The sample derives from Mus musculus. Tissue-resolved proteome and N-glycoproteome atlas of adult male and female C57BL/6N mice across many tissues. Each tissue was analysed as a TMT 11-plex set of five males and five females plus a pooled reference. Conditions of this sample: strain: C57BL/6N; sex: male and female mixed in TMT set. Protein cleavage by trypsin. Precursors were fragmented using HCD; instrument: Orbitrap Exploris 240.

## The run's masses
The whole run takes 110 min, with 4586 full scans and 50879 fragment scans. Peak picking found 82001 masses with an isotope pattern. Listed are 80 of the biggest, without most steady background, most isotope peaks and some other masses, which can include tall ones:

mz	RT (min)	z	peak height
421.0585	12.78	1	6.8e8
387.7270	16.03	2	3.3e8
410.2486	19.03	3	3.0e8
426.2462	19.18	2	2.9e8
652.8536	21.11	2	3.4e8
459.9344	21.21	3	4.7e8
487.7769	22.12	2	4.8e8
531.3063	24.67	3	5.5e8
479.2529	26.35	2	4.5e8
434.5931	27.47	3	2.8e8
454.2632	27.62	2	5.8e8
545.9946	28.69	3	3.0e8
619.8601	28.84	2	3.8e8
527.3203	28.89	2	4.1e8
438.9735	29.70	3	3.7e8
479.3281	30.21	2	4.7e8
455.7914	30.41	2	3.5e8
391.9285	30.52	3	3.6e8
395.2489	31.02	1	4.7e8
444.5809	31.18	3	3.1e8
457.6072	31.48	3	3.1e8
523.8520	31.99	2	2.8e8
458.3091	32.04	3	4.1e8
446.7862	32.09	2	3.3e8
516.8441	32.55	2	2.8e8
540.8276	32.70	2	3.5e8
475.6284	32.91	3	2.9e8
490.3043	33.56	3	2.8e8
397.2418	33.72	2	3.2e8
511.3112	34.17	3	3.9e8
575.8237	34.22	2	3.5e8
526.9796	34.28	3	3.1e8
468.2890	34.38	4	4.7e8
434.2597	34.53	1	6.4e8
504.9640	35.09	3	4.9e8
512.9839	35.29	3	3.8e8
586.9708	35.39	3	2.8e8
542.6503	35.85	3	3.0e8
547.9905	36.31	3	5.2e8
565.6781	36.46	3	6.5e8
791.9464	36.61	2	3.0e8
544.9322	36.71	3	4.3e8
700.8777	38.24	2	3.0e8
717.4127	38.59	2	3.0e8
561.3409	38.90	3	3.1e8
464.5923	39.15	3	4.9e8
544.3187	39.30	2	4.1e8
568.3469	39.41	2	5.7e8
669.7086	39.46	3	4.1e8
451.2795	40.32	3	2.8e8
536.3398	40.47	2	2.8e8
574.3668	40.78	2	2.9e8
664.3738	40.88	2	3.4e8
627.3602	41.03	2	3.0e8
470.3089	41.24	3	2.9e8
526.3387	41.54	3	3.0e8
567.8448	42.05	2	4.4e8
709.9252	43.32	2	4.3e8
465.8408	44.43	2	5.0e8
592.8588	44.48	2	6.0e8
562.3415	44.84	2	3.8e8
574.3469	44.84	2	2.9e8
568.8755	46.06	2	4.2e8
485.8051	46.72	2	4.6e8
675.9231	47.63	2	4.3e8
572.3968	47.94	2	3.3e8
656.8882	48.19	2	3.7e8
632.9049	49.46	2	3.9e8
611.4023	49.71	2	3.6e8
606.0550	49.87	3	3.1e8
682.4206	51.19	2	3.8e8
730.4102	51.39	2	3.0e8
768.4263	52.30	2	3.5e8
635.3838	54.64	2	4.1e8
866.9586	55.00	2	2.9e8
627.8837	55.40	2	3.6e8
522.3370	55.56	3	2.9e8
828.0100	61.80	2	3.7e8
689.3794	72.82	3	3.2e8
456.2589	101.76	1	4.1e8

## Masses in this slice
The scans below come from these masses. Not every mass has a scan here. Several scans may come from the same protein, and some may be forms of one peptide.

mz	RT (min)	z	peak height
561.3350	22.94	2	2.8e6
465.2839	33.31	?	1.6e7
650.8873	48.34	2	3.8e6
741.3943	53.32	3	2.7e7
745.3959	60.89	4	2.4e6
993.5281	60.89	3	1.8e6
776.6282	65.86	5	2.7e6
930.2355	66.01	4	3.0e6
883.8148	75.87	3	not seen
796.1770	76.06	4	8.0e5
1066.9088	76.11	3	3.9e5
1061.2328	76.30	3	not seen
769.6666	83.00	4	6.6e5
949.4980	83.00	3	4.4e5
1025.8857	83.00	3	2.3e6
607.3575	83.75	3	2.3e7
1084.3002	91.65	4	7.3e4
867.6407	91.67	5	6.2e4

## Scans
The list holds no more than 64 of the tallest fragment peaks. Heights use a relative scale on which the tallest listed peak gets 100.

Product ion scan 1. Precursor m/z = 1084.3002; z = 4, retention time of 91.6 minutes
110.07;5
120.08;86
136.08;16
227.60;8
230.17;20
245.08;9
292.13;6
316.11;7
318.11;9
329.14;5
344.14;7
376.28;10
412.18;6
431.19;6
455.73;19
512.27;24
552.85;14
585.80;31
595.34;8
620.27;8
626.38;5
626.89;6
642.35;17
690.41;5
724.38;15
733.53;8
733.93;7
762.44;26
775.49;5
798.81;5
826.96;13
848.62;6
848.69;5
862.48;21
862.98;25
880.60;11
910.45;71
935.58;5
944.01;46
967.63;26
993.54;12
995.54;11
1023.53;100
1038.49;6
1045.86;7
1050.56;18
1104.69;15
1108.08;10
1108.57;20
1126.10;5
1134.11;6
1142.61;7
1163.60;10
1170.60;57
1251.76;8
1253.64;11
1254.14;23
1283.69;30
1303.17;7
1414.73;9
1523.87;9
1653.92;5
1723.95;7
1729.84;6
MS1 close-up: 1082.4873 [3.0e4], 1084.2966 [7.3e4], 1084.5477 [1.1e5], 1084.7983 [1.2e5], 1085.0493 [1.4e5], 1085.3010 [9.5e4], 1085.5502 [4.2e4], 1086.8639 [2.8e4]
Fragment assignments:
ion	m/z
y1	376.28
y2	733.53
y3	880.60
y4	967.63
y5	1104.69
y5²⁺	552.85
y6	1251.76
y6²⁺	626.38
y7²⁺	690.41
y8²⁺	733.93
y9	1523.87
y9²⁺	762.44
y10²⁺	826.96
y11	1723.95
y11²⁺	862.48
y12²⁺	944.01
y13²⁺	993.54
y14²⁺	1050.56
y15²⁺	1108.08
y17²⁺	1253.64
y18²⁺	1303.17
b3	595.34
b4	724.38
b6	910.45
b7	1023.53
b8	1170.60
b9	1283.69
b10	1414.73
b13	1729.84
y16-NH3²⁺	1163.60
a7	995.54
a8	1142.61
internal-DE	245.08
internal-YQ	292.13
internal-EEG	316.11
internal-MAD	318.11
internal-DNV	329.14
internal-DEV	344.14
internal-LMAD	431.19
Imm-H	110.07
Imm-F	120.08
Imm-Y	136.08
tag ion	230.17
y6²⁺ isotope	626.89
y11²⁺ isotope	862.98
y15²⁺ isotope	1108.57
y17²⁺ isotope	1254.14
Match: [TMT6plex]-FAFEEGLFLMADEVYQDNVYAEGSQFHSFK[TMT6plex]K[TMT6plex], probability 0.99

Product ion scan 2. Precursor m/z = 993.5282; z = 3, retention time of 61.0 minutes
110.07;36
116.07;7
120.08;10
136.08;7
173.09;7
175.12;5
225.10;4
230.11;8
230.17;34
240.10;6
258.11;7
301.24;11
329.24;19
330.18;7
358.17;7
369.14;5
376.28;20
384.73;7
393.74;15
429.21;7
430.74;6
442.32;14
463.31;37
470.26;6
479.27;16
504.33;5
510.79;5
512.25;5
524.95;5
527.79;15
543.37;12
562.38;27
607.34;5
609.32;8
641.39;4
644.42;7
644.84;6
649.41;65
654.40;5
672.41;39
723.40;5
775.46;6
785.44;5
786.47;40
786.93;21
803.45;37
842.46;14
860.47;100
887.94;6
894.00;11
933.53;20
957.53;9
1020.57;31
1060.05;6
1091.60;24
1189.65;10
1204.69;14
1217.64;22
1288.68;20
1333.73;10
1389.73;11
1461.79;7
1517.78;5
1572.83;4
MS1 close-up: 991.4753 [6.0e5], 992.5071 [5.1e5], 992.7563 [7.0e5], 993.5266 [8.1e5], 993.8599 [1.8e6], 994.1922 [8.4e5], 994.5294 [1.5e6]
Fragment assignments:
ion	m/z
y1	376.28
y2	463.31
y3	562.38
y4	649.41
y5	786.47
y5²⁺	393.74
y6	933.53
y7	1020.57
y7²⁺	510.79
y8	1091.60
y9	1204.69
y10	1333.73
y11	1461.79
y17²⁺	1060.05
b1	329.24
b2	442.32
b3	543.37
b4	672.41
b5	803.45
b6	860.47
b7	957.53
b9	1217.64
b10	1288.68
b11	1389.73
b12	1517.78
y5-H2O²⁺	384.73
b4-H2O	654.40
b5-H2O	785.44
b6-H2O	842.46
a1	301.24
a4	644.42
a5	775.46
a9	1189.65
internal-AT	173.09
internal-HS	225.10
internal-TQ	230.11
internal-QE-H2O	240.10
internal-QE	258.11
internal-PPY	358.17
internal-PPYA	429.21
Imm-H	110.07
Imm-F	120.08
Imm-Y	136.08
tag ion	230.17
Match: [TMT6plex]-VLTEMGPPYATQQELASFHSVSK[TMT6plex], probability 0.99

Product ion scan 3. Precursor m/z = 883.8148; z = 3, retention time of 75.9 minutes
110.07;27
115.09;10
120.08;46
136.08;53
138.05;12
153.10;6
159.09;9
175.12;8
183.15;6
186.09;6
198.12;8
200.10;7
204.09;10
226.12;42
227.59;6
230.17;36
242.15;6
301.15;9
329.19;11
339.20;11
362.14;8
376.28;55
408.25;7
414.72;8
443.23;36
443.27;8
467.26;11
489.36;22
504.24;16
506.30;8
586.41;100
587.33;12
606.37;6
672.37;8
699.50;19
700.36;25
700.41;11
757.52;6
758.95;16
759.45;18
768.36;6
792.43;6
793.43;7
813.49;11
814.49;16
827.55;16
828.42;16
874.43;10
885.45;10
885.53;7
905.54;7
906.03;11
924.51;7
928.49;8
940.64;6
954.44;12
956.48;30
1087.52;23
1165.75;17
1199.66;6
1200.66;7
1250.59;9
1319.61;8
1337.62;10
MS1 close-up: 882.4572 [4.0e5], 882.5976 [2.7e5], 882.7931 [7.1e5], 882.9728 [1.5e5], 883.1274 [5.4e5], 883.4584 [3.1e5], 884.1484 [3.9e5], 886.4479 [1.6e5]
Fragment assignments:
ion	m/z
y1	376.28
y2	489.36
y3	586.41
y4	699.50
y5	827.55
y6	940.64
y8	1165.75
b2	504.24
b4	700.36
b5	828.42
b6	885.45
b7	956.48
b8	1087.52
b9	1250.59
b10	1337.62
b10-H2O	1319.61
a4	672.37
internal-QG	186.09
internal-PQ-CO	198.12
internal-PQ	226.12
internal-QI	242.15
internal-PQI	339.20
internal-PQIQ	467.26
Imm-F	120.08
Imm-Y	136.08
tag ion	230.17
Match: [TMT6plex]-C[Carbamidomethyl]NPVQGAMYSFPQIQLPLK[TMT6plex], probability 0.99
Probably co-isolated: [TMT6plex]-VEEILAQADYLYESGETEK[TMT6plex]/3 at m/z 882.46, with b3 587.33, y3 606.37, b4 700.41, y5 792.43, b5 813.49

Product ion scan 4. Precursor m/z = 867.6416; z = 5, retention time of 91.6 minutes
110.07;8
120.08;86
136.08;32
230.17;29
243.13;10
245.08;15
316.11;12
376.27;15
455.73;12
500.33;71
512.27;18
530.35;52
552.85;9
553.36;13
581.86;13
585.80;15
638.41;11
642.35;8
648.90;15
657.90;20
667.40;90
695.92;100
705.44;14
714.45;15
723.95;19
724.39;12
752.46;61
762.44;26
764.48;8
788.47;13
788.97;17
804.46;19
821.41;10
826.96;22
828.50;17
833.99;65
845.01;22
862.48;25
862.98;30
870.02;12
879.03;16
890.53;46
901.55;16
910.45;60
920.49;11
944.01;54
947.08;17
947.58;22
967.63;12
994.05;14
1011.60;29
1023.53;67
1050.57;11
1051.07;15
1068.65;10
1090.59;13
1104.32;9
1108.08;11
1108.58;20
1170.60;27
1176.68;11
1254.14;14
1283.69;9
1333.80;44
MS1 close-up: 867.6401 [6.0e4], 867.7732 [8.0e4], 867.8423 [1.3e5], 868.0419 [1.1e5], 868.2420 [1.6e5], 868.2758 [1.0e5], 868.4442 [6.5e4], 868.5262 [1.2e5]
Same neutral mass as scan 1, in a different charge state and at about the same time. The peaks in common include scan 1's y4, y5²⁺, y9²⁺, y10²⁺, y11²⁺, y12²⁺, y14²⁺ and y15²⁺.
Fragment assignments:
ion	m/z
y1	376.27
y4	967.63
y5²⁺	552.85
y9²⁺	762.44
y10²⁺	826.96
y11²⁺	862.48
y12²⁺	944.01
y14²⁺	1050.57
y15²⁺	1108.08
b4	724.39
b6	910.45
b7	1023.53
b8	1170.60
b9	1283.69
internal-EEG	316.11
Imm-H	110.07
Imm-F	120.08
Imm-Y	136.08
tag ion	230.17
y11²⁺ isotope	862.98
y14²⁺ isotope	1051.07
y15²⁺ isotope	1108.58
Match: [TMT6plex]-FAFEEGLFLMADEVYQDNVYAEGSQFHSFK[TMT6plex]K[TMT6plex], probability 0.90

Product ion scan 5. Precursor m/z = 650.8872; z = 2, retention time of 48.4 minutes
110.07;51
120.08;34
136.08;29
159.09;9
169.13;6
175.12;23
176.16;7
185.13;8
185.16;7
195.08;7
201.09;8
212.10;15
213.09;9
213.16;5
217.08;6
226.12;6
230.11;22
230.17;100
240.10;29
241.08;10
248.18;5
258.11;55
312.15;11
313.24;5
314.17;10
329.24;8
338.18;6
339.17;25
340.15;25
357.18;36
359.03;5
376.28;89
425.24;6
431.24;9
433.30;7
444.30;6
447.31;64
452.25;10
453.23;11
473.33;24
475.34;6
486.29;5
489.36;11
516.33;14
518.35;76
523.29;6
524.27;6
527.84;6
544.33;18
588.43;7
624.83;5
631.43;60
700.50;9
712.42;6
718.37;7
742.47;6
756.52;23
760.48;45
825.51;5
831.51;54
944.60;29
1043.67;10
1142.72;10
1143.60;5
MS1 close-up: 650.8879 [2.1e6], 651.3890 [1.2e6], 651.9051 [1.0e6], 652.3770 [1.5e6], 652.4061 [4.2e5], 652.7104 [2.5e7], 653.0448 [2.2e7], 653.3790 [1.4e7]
Fragment assignments:
ion	m/z
y1	376.28
y2	447.31
y3	518.35
y4	631.43
y5	760.48
y6	831.51
y7	944.60
y8	1043.67
b2	258.11
b3	357.18
y5-H2O	742.47
b2-H2O	240.10
b2-NH3	241.08
b3-H2O	339.17
b3-NH3	340.15
b4-H2O	452.25
b4-NH3	453.23
b5-H2O	523.29
b5-NH3	524.27
a2	230.11
internal-LA	185.13
internal-VL-CO	185.16
internal-AE	201.09
internal-VL	213.16
internal-LAE	314.17
tag ion	230.17
Match: QEVLAELAAK[TMT6plex], probability 0.99

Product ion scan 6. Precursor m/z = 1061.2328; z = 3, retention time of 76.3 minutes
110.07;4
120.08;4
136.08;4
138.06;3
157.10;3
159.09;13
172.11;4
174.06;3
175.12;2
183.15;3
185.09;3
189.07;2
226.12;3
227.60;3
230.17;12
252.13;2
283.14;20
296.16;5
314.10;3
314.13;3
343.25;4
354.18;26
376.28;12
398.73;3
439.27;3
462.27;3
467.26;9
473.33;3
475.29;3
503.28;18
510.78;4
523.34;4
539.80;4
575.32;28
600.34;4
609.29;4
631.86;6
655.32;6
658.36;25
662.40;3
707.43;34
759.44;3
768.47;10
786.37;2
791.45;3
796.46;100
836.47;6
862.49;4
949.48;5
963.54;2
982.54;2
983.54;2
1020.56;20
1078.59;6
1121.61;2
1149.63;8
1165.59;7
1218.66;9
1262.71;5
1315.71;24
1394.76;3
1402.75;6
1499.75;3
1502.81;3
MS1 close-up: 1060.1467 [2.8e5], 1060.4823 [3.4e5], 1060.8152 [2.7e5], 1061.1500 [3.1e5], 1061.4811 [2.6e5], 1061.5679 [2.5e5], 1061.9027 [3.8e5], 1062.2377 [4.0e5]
Fragment assignments:
ion	m/z
y1	376.28
y2	523.34
y4	707.43
y5	836.47
y7	1020.56
y7²⁺	510.78
y8	1121.61
y9	1218.66
y10	1315.71
y10²⁺	658.36
y11	1402.75
b1	343.25
b2	503.28
b3	600.34
b5	796.46
b8	1078.59
b9	1149.63
b10	1262.71
a2	475.29
a5	768.47
internal-SP-CO	157.10
internal-SP	185.09
internal-MG	189.07
internal-PGQ	283.14
internal-PPT	296.16
internal-PSE	314.13
internal-PGQA	354.18
internal-PGQAL	467.26
internal-PPTPSE	609.29
Imm-F	120.08
tag ion	230.17
Match: [TMT6plex]-LC[Carbamidomethyl]PPVPGQALMGMVVSPPTPSEPSFK[TMT6plex], probability 0.99

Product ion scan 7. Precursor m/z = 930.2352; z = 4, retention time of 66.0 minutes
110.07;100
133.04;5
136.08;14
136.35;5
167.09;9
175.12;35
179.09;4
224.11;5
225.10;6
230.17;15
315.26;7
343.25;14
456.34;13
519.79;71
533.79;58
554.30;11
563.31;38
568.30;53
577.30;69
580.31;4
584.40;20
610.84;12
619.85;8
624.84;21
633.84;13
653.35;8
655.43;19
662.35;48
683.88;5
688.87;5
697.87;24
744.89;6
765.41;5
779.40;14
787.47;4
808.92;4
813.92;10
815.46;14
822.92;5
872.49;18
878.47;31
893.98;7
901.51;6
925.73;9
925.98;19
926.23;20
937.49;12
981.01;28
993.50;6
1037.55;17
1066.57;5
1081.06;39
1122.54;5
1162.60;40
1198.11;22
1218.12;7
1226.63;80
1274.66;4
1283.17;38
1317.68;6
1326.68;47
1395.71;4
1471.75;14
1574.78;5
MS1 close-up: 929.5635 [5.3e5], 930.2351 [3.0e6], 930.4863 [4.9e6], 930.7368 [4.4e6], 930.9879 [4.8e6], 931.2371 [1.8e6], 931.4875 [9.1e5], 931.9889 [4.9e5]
Fragment assignments:
ion	m/z
y1	175.12
y4	580.31
y6	779.40
y7	878.47
y8	993.50
y9	1122.54
y12²⁺	744.89
y13²⁺	808.92
y15²⁺	893.98
y16²⁺	937.49
y17²⁺	981.01
y18²⁺	1037.55
y19²⁺	1081.06
y20²⁺	1162.60
y21²⁺	1198.11
y22²⁺	1226.63
y23²⁺	1283.17
y24²⁺	1326.68
b1	343.25
b2	456.34
b3	584.40
b4	655.43
b5	815.46
b6	872.49
b8	1066.57
b8²⁺	533.79
b9²⁺	577.30
b10²⁺	633.84
b11²⁺	662.35
b12²⁺	697.87
b14²⁺	822.92
y12-NH3	1471.75
y22-NH3²⁺	1218.12
y23-NH3²⁺	1274.66
y24-H2O²⁺	1317.68
b9-H2O²⁺	568.30
b10-H2O²⁺	624.84
b11-H2O²⁺	653.35
b12-H2O²⁺	688.87
b14-H2O²⁺	813.92
a1	315.26
a5	787.47
precursor-H2O⁴⁺	925.73
precursor-NH3⁴⁺	925.98
internal-HS	225.10
Imm-H	110.07
Imm-C(cam)	133.04
Imm-Y	136.08
tag ion	230.17
precursor-NH3⁴⁺ isotope	926.23
Match: [TMT6plex]-ILQAC[Carbamidomethyl]GGHSLGAYSISSGIQPIREDVAQYIER, probability 0.99

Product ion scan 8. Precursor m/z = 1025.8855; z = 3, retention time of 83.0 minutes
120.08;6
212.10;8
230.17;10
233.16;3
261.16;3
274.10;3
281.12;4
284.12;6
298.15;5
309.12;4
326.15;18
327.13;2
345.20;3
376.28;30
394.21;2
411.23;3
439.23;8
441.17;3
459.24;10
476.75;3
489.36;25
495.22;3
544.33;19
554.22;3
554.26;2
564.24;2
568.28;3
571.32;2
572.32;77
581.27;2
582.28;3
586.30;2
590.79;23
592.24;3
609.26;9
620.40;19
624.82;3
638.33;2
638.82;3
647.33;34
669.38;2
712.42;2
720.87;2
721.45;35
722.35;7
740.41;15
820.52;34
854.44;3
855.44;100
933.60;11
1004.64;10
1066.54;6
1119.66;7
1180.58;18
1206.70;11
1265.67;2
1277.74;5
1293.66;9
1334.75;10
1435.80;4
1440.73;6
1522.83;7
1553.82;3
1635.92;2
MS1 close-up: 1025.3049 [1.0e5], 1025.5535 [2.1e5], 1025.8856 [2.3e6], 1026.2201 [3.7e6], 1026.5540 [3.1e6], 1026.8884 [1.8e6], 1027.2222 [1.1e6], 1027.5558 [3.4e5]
Fragment assignments:
ion	m/z
y1	376.28
y2	489.36
y3	620.40
y4	721.45
y5	820.52
y6	933.60
y7	1004.64
y8	1119.66
y9	1206.70
y10	1277.74
y11	1334.75
y12	1435.80
y13	1522.83
y14	1635.92
b1	345.20
b3	459.24
b4	572.32
b5	669.38
b6	740.41
b7	855.44
b9	1066.54
b10	1180.58
b11	1293.66
b12	1440.73
b13	1553.82
a4	544.33
a6	712.42
a11	1265.67
internal-PN	212.10
internal-IF-CO	233.16
internal-IF	261.16
internal-ASD	274.10
internal-PAD	284.12
internal-PNN	326.15
internal-DPN	327.13
internal-PNNI	439.23
internal-DPNN	441.17
internal-PADPN	495.22
internal-PNNIF	586.30
internal-PADPNN	609.26
Imm-F	120.08
tag ion	230.17
Match: [TMT6plex]-DGGIPADPNNIFLSTGASDAIVTMLK[TMT6plex], probability 0.99

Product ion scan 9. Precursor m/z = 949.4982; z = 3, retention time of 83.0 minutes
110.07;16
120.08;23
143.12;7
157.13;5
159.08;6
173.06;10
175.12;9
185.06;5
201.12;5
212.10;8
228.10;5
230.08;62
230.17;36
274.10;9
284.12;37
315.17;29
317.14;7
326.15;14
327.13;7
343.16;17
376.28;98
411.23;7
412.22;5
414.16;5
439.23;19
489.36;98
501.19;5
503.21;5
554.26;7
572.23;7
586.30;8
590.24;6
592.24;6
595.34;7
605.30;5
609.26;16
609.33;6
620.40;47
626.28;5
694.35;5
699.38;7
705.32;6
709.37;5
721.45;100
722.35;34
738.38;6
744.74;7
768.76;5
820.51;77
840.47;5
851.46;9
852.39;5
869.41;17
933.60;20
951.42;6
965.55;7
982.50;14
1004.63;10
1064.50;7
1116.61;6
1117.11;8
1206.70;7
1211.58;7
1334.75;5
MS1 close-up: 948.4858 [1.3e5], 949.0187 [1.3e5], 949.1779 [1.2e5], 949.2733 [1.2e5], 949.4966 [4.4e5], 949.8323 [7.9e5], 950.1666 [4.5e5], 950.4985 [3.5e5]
Against scan 8, this peptide measures about 229.16 Da lighter. The peaks in common include that scan's y2, y3, y4, y5, y6, y7, y9 and y11. Moved by the same mass: that scan's b3 to 230.08, b4 to 343.16, b7 to 626.28, b10 to 951.42, b11 to 1064.50.
Fragment assignments:
ion	m/z
y1	376.28
y2	489.36
y3	620.40
y4	721.45
y5	820.51
y6	933.60
y7	1004.63
y9	1206.70
y11	1334.75
b2	173.06
b3	230.08
b4	343.16
b7	626.28
b10	951.42
b11	1064.50
b12	1211.58
y9-NH3²⁺	595.34
b8-H2O	705.32
a4	315.17
internal-TG	159.08
internal-LS	201.12
internal-PN	212.10
internal-ASD	274.10
internal-PAD	284.12
internal-STGA	317.14
internal-PNN	326.15
internal-DPN	327.13
internal-PNNI	439.23
internal-PNNIF	586.30
internal-PADPNN	609.26
internal-PNNIFL	699.38
Imm-F	120.08
tag ion	230.17
Match: DGGIPADPNNIFLSTGASDAIVTMLK[TMT6plex], probability 0.99

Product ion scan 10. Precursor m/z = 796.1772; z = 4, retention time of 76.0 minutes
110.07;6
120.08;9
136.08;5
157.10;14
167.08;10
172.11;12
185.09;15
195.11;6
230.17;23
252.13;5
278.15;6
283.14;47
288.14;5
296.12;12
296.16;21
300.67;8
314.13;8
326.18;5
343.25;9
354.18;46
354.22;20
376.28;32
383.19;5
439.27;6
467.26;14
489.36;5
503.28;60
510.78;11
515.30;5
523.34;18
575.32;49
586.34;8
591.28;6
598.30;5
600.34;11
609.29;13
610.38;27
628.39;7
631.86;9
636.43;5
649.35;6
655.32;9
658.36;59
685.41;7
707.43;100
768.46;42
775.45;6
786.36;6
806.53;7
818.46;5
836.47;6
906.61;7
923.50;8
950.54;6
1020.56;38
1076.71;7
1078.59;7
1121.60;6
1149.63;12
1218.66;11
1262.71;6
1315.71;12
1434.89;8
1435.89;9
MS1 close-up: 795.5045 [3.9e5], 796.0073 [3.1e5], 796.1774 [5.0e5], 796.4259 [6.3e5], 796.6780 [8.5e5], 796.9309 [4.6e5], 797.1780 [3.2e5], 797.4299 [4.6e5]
Same neutral mass as scan 6, in a different charge state and at about the same time. The peaks in common include scan 6's y4, y5, y7, y7²⁺, y8, y9, y10 and y10²⁺.
Fragment assignments:
ion	m/z
y1	376.28
y2	523.34
y3	610.38
y4	707.43
y4²⁺	354.22
y5	836.47
y6	923.50
y7	1020.56
y7²⁺	510.78
y8	1121.60
y9	1218.66
y10	1315.71
y10²⁺	658.36
b1	343.25
b2	503.28
b3	600.34
b7	950.54
b8	1078.59
b9	1149.63
b10	1262.71
y5-H2O	818.46
y10-H2O²⁺	649.35
internal-SP-CO	157.10
internal-SP-H2O	167.08
internal-SP	185.09
internal-PP	195.11
internal-PPT-H2O	278.15
internal-PGQ	283.14
internal-GMV	288.14
internal-PSE-H2O	296.12
internal-PPT	296.16
internal-PSE	314.13
internal-PGQA	354.18
internal-SPPT	383.19
internal-PGQAL	467.26
internal-PGQALM	598.30
internal-PPTPSE	609.29
Imm-F	120.08
tag ion	230.17
Match: [TMT6plex]-LC[Carbamidomethyl]PPVPGQALMGMVVSPPTPSEPSFK[TMT6plex], probability 0.99

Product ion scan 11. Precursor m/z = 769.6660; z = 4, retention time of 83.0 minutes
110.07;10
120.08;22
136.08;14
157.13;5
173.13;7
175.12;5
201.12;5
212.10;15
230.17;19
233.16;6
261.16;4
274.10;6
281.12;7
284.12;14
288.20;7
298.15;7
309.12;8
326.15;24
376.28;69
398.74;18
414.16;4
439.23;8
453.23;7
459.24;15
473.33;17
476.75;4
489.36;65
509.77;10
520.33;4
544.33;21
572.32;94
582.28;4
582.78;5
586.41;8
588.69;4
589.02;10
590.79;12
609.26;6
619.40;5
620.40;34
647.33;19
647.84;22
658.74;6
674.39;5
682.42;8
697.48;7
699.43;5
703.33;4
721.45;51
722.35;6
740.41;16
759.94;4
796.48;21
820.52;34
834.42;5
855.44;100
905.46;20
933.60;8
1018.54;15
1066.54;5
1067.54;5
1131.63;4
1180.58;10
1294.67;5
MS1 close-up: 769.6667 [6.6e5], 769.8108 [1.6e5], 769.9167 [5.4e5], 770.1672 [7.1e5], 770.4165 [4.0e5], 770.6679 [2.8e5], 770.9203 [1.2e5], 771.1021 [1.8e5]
The same neutral mass as scan 8, in a different charge state and at about the same time. Shared peaks include scan 8's b9, b10, y1, y2, y3, y4, y5 and y6.
Fragment assignments:
ion	m/z
y1	376.28
y2	489.36
y3	620.40
y4	721.45
y5	820.52
y6	933.60
b3	459.24
b4	572.32
b6	740.41
b7	855.44
b9	1066.54
b10	1180.58
a4	544.33
internal-LS-CO	173.13
internal-LS	201.12
internal-PN	212.10
internal-IF-CO	233.16
internal-IF	261.16
internal-ASD	274.10
internal-PAD	284.12
internal-PNN	326.15
internal-PNNI	439.23
internal-PADPNN	609.26
Imm-F	120.08
tag ion	230.17
b9 isotope	1067.54
Match: [TMT6plex]-DGGIPADPNNIFLSTGASDAIVTMLK[TMT6plex], probability 0.90

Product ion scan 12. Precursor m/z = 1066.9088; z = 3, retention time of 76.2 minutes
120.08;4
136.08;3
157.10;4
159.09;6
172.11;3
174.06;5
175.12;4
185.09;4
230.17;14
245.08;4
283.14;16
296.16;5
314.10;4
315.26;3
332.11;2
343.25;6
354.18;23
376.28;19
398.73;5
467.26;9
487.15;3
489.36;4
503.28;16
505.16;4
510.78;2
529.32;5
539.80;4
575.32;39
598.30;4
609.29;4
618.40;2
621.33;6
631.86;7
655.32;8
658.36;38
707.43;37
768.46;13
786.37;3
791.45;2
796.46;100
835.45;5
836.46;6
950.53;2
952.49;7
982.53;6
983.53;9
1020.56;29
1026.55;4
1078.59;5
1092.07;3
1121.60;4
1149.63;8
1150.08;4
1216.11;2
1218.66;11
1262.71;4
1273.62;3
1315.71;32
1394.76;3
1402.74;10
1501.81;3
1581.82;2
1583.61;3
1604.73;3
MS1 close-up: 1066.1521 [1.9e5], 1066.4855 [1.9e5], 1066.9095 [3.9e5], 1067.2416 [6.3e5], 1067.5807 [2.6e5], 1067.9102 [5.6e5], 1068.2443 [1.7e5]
Fragment assignments:
ion	m/z
y1	376.28
y4	707.43
y5	836.46
y7	1020.56
y7²⁺	510.78
y8	1121.60
y9	1218.66
y10	1315.71
y10²⁺	658.36
y11	1402.74
y12	1501.81
b1	343.25
b2	503.28
b5	796.46
b7	950.53
b8	1078.59
b9	1149.63
b10	1262.71
a1	315.26
a5	768.46
internal-SP-CO	157.10
internal-SP	185.09
internal-PGQ	283.14
internal-PPT	296.16
internal-PGQA	354.18
internal-PGQAL	467.26
internal-PGQALM	598.30
internal-PPTPSE	609.29
Imm-F	120.08
tag ion	230.17
Match: [TMT6plex]-LC[Carbamidomethyl]PPVPGQALMGM[Oxidation]VVSPPTPSEPSFK[TMT6plex] at M+1, probability 0.55; or [TMT6plex]-LC[Carbamidomethyl]PPVPGQALM[Oxidation]GMVVSPPTPSEPSFK[TMT6plex] at M+1, probability 0.30
The peaks do not settle the modification site.

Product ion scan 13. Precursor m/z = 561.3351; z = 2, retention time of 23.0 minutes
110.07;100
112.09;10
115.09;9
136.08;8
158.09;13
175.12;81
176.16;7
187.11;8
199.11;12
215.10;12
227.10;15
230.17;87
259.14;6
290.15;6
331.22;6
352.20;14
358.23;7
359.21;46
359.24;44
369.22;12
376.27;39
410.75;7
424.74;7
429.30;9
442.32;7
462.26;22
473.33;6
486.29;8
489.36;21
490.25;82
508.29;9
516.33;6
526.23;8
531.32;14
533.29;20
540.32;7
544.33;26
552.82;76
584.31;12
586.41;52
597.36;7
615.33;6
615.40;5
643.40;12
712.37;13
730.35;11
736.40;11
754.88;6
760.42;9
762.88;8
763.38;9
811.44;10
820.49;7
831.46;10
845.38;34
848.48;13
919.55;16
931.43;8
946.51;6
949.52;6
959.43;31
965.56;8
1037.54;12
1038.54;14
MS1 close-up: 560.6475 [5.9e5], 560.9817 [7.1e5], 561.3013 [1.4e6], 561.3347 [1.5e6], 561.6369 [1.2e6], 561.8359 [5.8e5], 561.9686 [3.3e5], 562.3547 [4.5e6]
Fragment assignments:
ion	m/z
y1	175.12
y4	508.29
y6	736.40
b5	848.48
b5²⁺	424.74
y1-NH3	158.09
b3-NH3	597.36
b4-NH3	760.42
b5-NH3	831.46
a5	820.49
precursor-NH3²⁺	552.82
Imm-R-NH3	112.09
Imm-Y	136.08
tag ion	230.17
Match: [TMT6plex]-RVEYAVR, probability 0.50

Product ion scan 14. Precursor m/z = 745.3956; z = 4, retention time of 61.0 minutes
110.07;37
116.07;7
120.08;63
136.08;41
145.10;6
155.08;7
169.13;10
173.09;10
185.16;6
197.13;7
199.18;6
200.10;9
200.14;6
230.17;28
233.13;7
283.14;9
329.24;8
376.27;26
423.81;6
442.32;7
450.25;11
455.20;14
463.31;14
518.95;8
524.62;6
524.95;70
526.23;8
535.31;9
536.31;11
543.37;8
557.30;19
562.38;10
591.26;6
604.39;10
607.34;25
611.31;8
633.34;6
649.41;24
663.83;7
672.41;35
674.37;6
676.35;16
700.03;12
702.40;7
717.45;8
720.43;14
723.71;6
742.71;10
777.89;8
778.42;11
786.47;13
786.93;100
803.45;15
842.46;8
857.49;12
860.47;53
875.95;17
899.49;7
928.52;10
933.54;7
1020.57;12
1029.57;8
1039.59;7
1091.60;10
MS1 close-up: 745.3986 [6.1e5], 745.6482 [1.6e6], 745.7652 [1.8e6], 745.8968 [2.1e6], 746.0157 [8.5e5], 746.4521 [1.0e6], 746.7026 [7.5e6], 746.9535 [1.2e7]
Same neutral mass as scan 2, in a different charge state and at about the same time. Recurring here: that scan's b6, y1, y2, y3, y4, y6, y7 and y8.
Fragment assignments:
ion	m/z
y1	376.27
y2	463.31
y3	562.38
y4	649.41
y6	933.54
y7	1020.57
y8	1091.60
b1	329.24
b2	442.32
b3	543.37
b4	672.41
b5	803.45
b6	860.47
b6-H2O	842.46
internal-AT-CO	145.10
internal-GP	155.08
internal-AT	173.09
Imm-H	110.07
Imm-F	120.08
Imm-Y	136.08
tag ion	230.17
Match: [TMT6plex]-VLTEMGPPYATQQELASFHSVSK[TMT6plex], probability 0.99

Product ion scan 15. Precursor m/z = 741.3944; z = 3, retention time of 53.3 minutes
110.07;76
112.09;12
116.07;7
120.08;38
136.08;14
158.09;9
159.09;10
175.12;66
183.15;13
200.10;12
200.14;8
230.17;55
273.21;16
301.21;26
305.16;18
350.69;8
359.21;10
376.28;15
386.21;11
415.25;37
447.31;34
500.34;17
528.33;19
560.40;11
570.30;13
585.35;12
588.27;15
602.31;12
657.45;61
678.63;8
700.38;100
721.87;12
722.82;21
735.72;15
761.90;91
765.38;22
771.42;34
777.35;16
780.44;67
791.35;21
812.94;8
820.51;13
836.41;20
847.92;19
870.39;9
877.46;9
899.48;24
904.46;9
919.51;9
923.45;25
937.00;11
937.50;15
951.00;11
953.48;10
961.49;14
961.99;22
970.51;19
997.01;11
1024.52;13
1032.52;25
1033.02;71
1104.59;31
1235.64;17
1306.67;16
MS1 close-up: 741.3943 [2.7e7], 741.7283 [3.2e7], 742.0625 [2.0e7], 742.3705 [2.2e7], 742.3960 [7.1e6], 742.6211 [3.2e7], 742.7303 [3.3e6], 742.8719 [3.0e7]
Fragment assignments:
ion	m/z
y1	175.12
y4	570.30
y6	780.44
y13²⁺	761.90
y15²⁺	847.92
y16²⁺	904.46
y17²⁺	961.49
b1	301.21
b2	415.25
b3	528.33
b4	585.35
b5	700.38
b6	771.42
b7	899.48
b8	970.51
b12²⁺	721.87
b15²⁺	877.46
b16²⁺	951.00
y1-NH3	158.09
y2-NH3	305.16
y7-NH3	919.51
y9-NH3	1104.59
y10-NH3	1235.64
y11-NH3	1306.67
b8-NH3	953.48
a1	273.21
a3	500.34
precursor-NH3³⁺	735.72
internal-AQ	200.10
Imm-R-NH3	112.09
Imm-F	120.08
tag ion	230.17
y17²⁺ isotope	961.99
Match: [TMT6plex]-ANIGDAQAMGQRPITFFR, probability 0.99

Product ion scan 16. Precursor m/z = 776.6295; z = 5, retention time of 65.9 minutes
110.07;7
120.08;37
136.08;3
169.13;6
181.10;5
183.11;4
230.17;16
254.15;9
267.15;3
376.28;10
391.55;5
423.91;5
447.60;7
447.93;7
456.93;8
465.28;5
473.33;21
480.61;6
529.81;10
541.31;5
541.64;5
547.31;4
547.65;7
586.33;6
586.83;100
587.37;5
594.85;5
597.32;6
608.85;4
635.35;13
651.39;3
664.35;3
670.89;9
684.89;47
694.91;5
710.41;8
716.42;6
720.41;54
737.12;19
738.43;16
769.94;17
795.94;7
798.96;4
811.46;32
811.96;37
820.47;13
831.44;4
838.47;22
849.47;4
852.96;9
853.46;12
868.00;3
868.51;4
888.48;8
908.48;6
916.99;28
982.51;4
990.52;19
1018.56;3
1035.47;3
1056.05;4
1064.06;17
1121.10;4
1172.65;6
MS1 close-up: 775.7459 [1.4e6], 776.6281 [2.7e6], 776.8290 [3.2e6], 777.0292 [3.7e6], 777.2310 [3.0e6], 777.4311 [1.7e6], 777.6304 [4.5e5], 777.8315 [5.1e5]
Fragment assignments:
ion	m/z
y1	376.28
y2	473.33
y3	587.37
y4	716.42
y5	831.44
y6²⁺	594.85
y7²⁺	651.39
y8²⁺	694.91
y9²⁺	738.43
y10²⁺	795.94
y11²⁺	852.96
y12²⁺	888.48
y13²⁺	916.99
y14²⁺	990.52
y15²⁺	1064.06
b5²⁺	465.28
b6²⁺	529.81
b7	1172.65
b7²⁺	586.83
b8²⁺	635.35
b9²⁺	684.89
b10²⁺	720.41
b11²⁺	769.94
b12²⁺	820.47
y13-NH3²⁺	908.48
b12-H2O²⁺	811.46
b13-H2O²⁺	868.00
Imm-F	120.08
tag ion	230.17
b12-H2O²⁺ isotope	811.96
y11²⁺ isotope	853.46
b13-H2O²⁺ isotope	868.51
Match: [TMT6plex]-K[TMT6plex]GPGMENPVAVTIFFGANDSSLK[TMT6plex]DENPK[TMT6plex], probability 0.99

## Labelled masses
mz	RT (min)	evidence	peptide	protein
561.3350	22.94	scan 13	[TMT6plex]-RVEYAVR (uncertain)	Gpt, if the peptide is right
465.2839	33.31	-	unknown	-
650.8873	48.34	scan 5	QEVLAELAAK[TMT6plex]	Gpt
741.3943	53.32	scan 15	[TMT6plex]-ANIGDAQAMGQRPITFFR	Gpt
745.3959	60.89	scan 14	[TMT6plex]-VLTEMGPPYATQQELASFHSVSK[TMT6plex]	Gpt
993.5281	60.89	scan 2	[TMT6plex]-VLTEMGPPYATQQELASFHSVSK[TMT6plex]	Gpt
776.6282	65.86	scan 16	[TMT6plex]-K[TMT6plex]GPGMENPVAVTIFFGANDSSLK[TMT6plex]DENPK[TMT6plex]	Iah1
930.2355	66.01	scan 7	[TMT6plex]-ILQAC[Carbamidomethyl]GGHSLGAYSISSGIQPIREDVAQYIER	Gpt
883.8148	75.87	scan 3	[TMT6plex]-C[Carbamidomethyl]NPVQGAMYSFPQIQLPLK[TMT6plex]	Gpt
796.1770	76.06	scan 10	[TMT6plex]-LC[Carbamidomethyl]PPVPGQALMGMVVSPPTPSEPSFK[TMT6plex]	Gpt
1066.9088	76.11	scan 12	[TMT6plex]-LC[Carbamidomethyl]PPVPGQALMGM[Oxidation]VVSPPTPSEPSFK[TMT6plex] at M+1 (site uncertain)	Gpt
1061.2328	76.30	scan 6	[TMT6plex]-LC[Carbamidomethyl]PPVPGQALMGMVVSPPTPSEPSFK[TMT6plex]	Gpt
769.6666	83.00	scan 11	[TMT6plex]-DGGIPADPNNIFLSTGASDAIVTMLK[TMT6plex]	Gpt
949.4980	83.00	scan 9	DGGIPADPNNIFLSTGASDAIVTMLK[TMT6plex]	Gpt
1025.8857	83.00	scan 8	[TMT6plex]-DGGIPADPNNIFLSTGASDAIVTMLK[TMT6plex]	Gpt
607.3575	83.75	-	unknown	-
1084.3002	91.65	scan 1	[TMT6plex]-FAFEEGLFLMADEVYQDNVYAEGSQFHSFK[TMT6plex]K[TMT6plex]	Gpt
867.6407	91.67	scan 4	[TMT6plex]-FAFEEGLFLMADEVYQDNVYAEGSQFHSFK[TMT6plex]K[TMT6plex]	Gpt

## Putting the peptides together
- Scans 1, 2, 3, 4, 5, 6, 7, 8, 9, 10, 11, 12, 14 and 15: 8 peptides of Alanine aminotransferase 1 (Gpt, Q8QZR5). These scans cover residues 66-83, 111-142, 144-169, 261-314, 348-373, 380-389 and 405-423 of its 496 residues. Scan 13 may belong here too.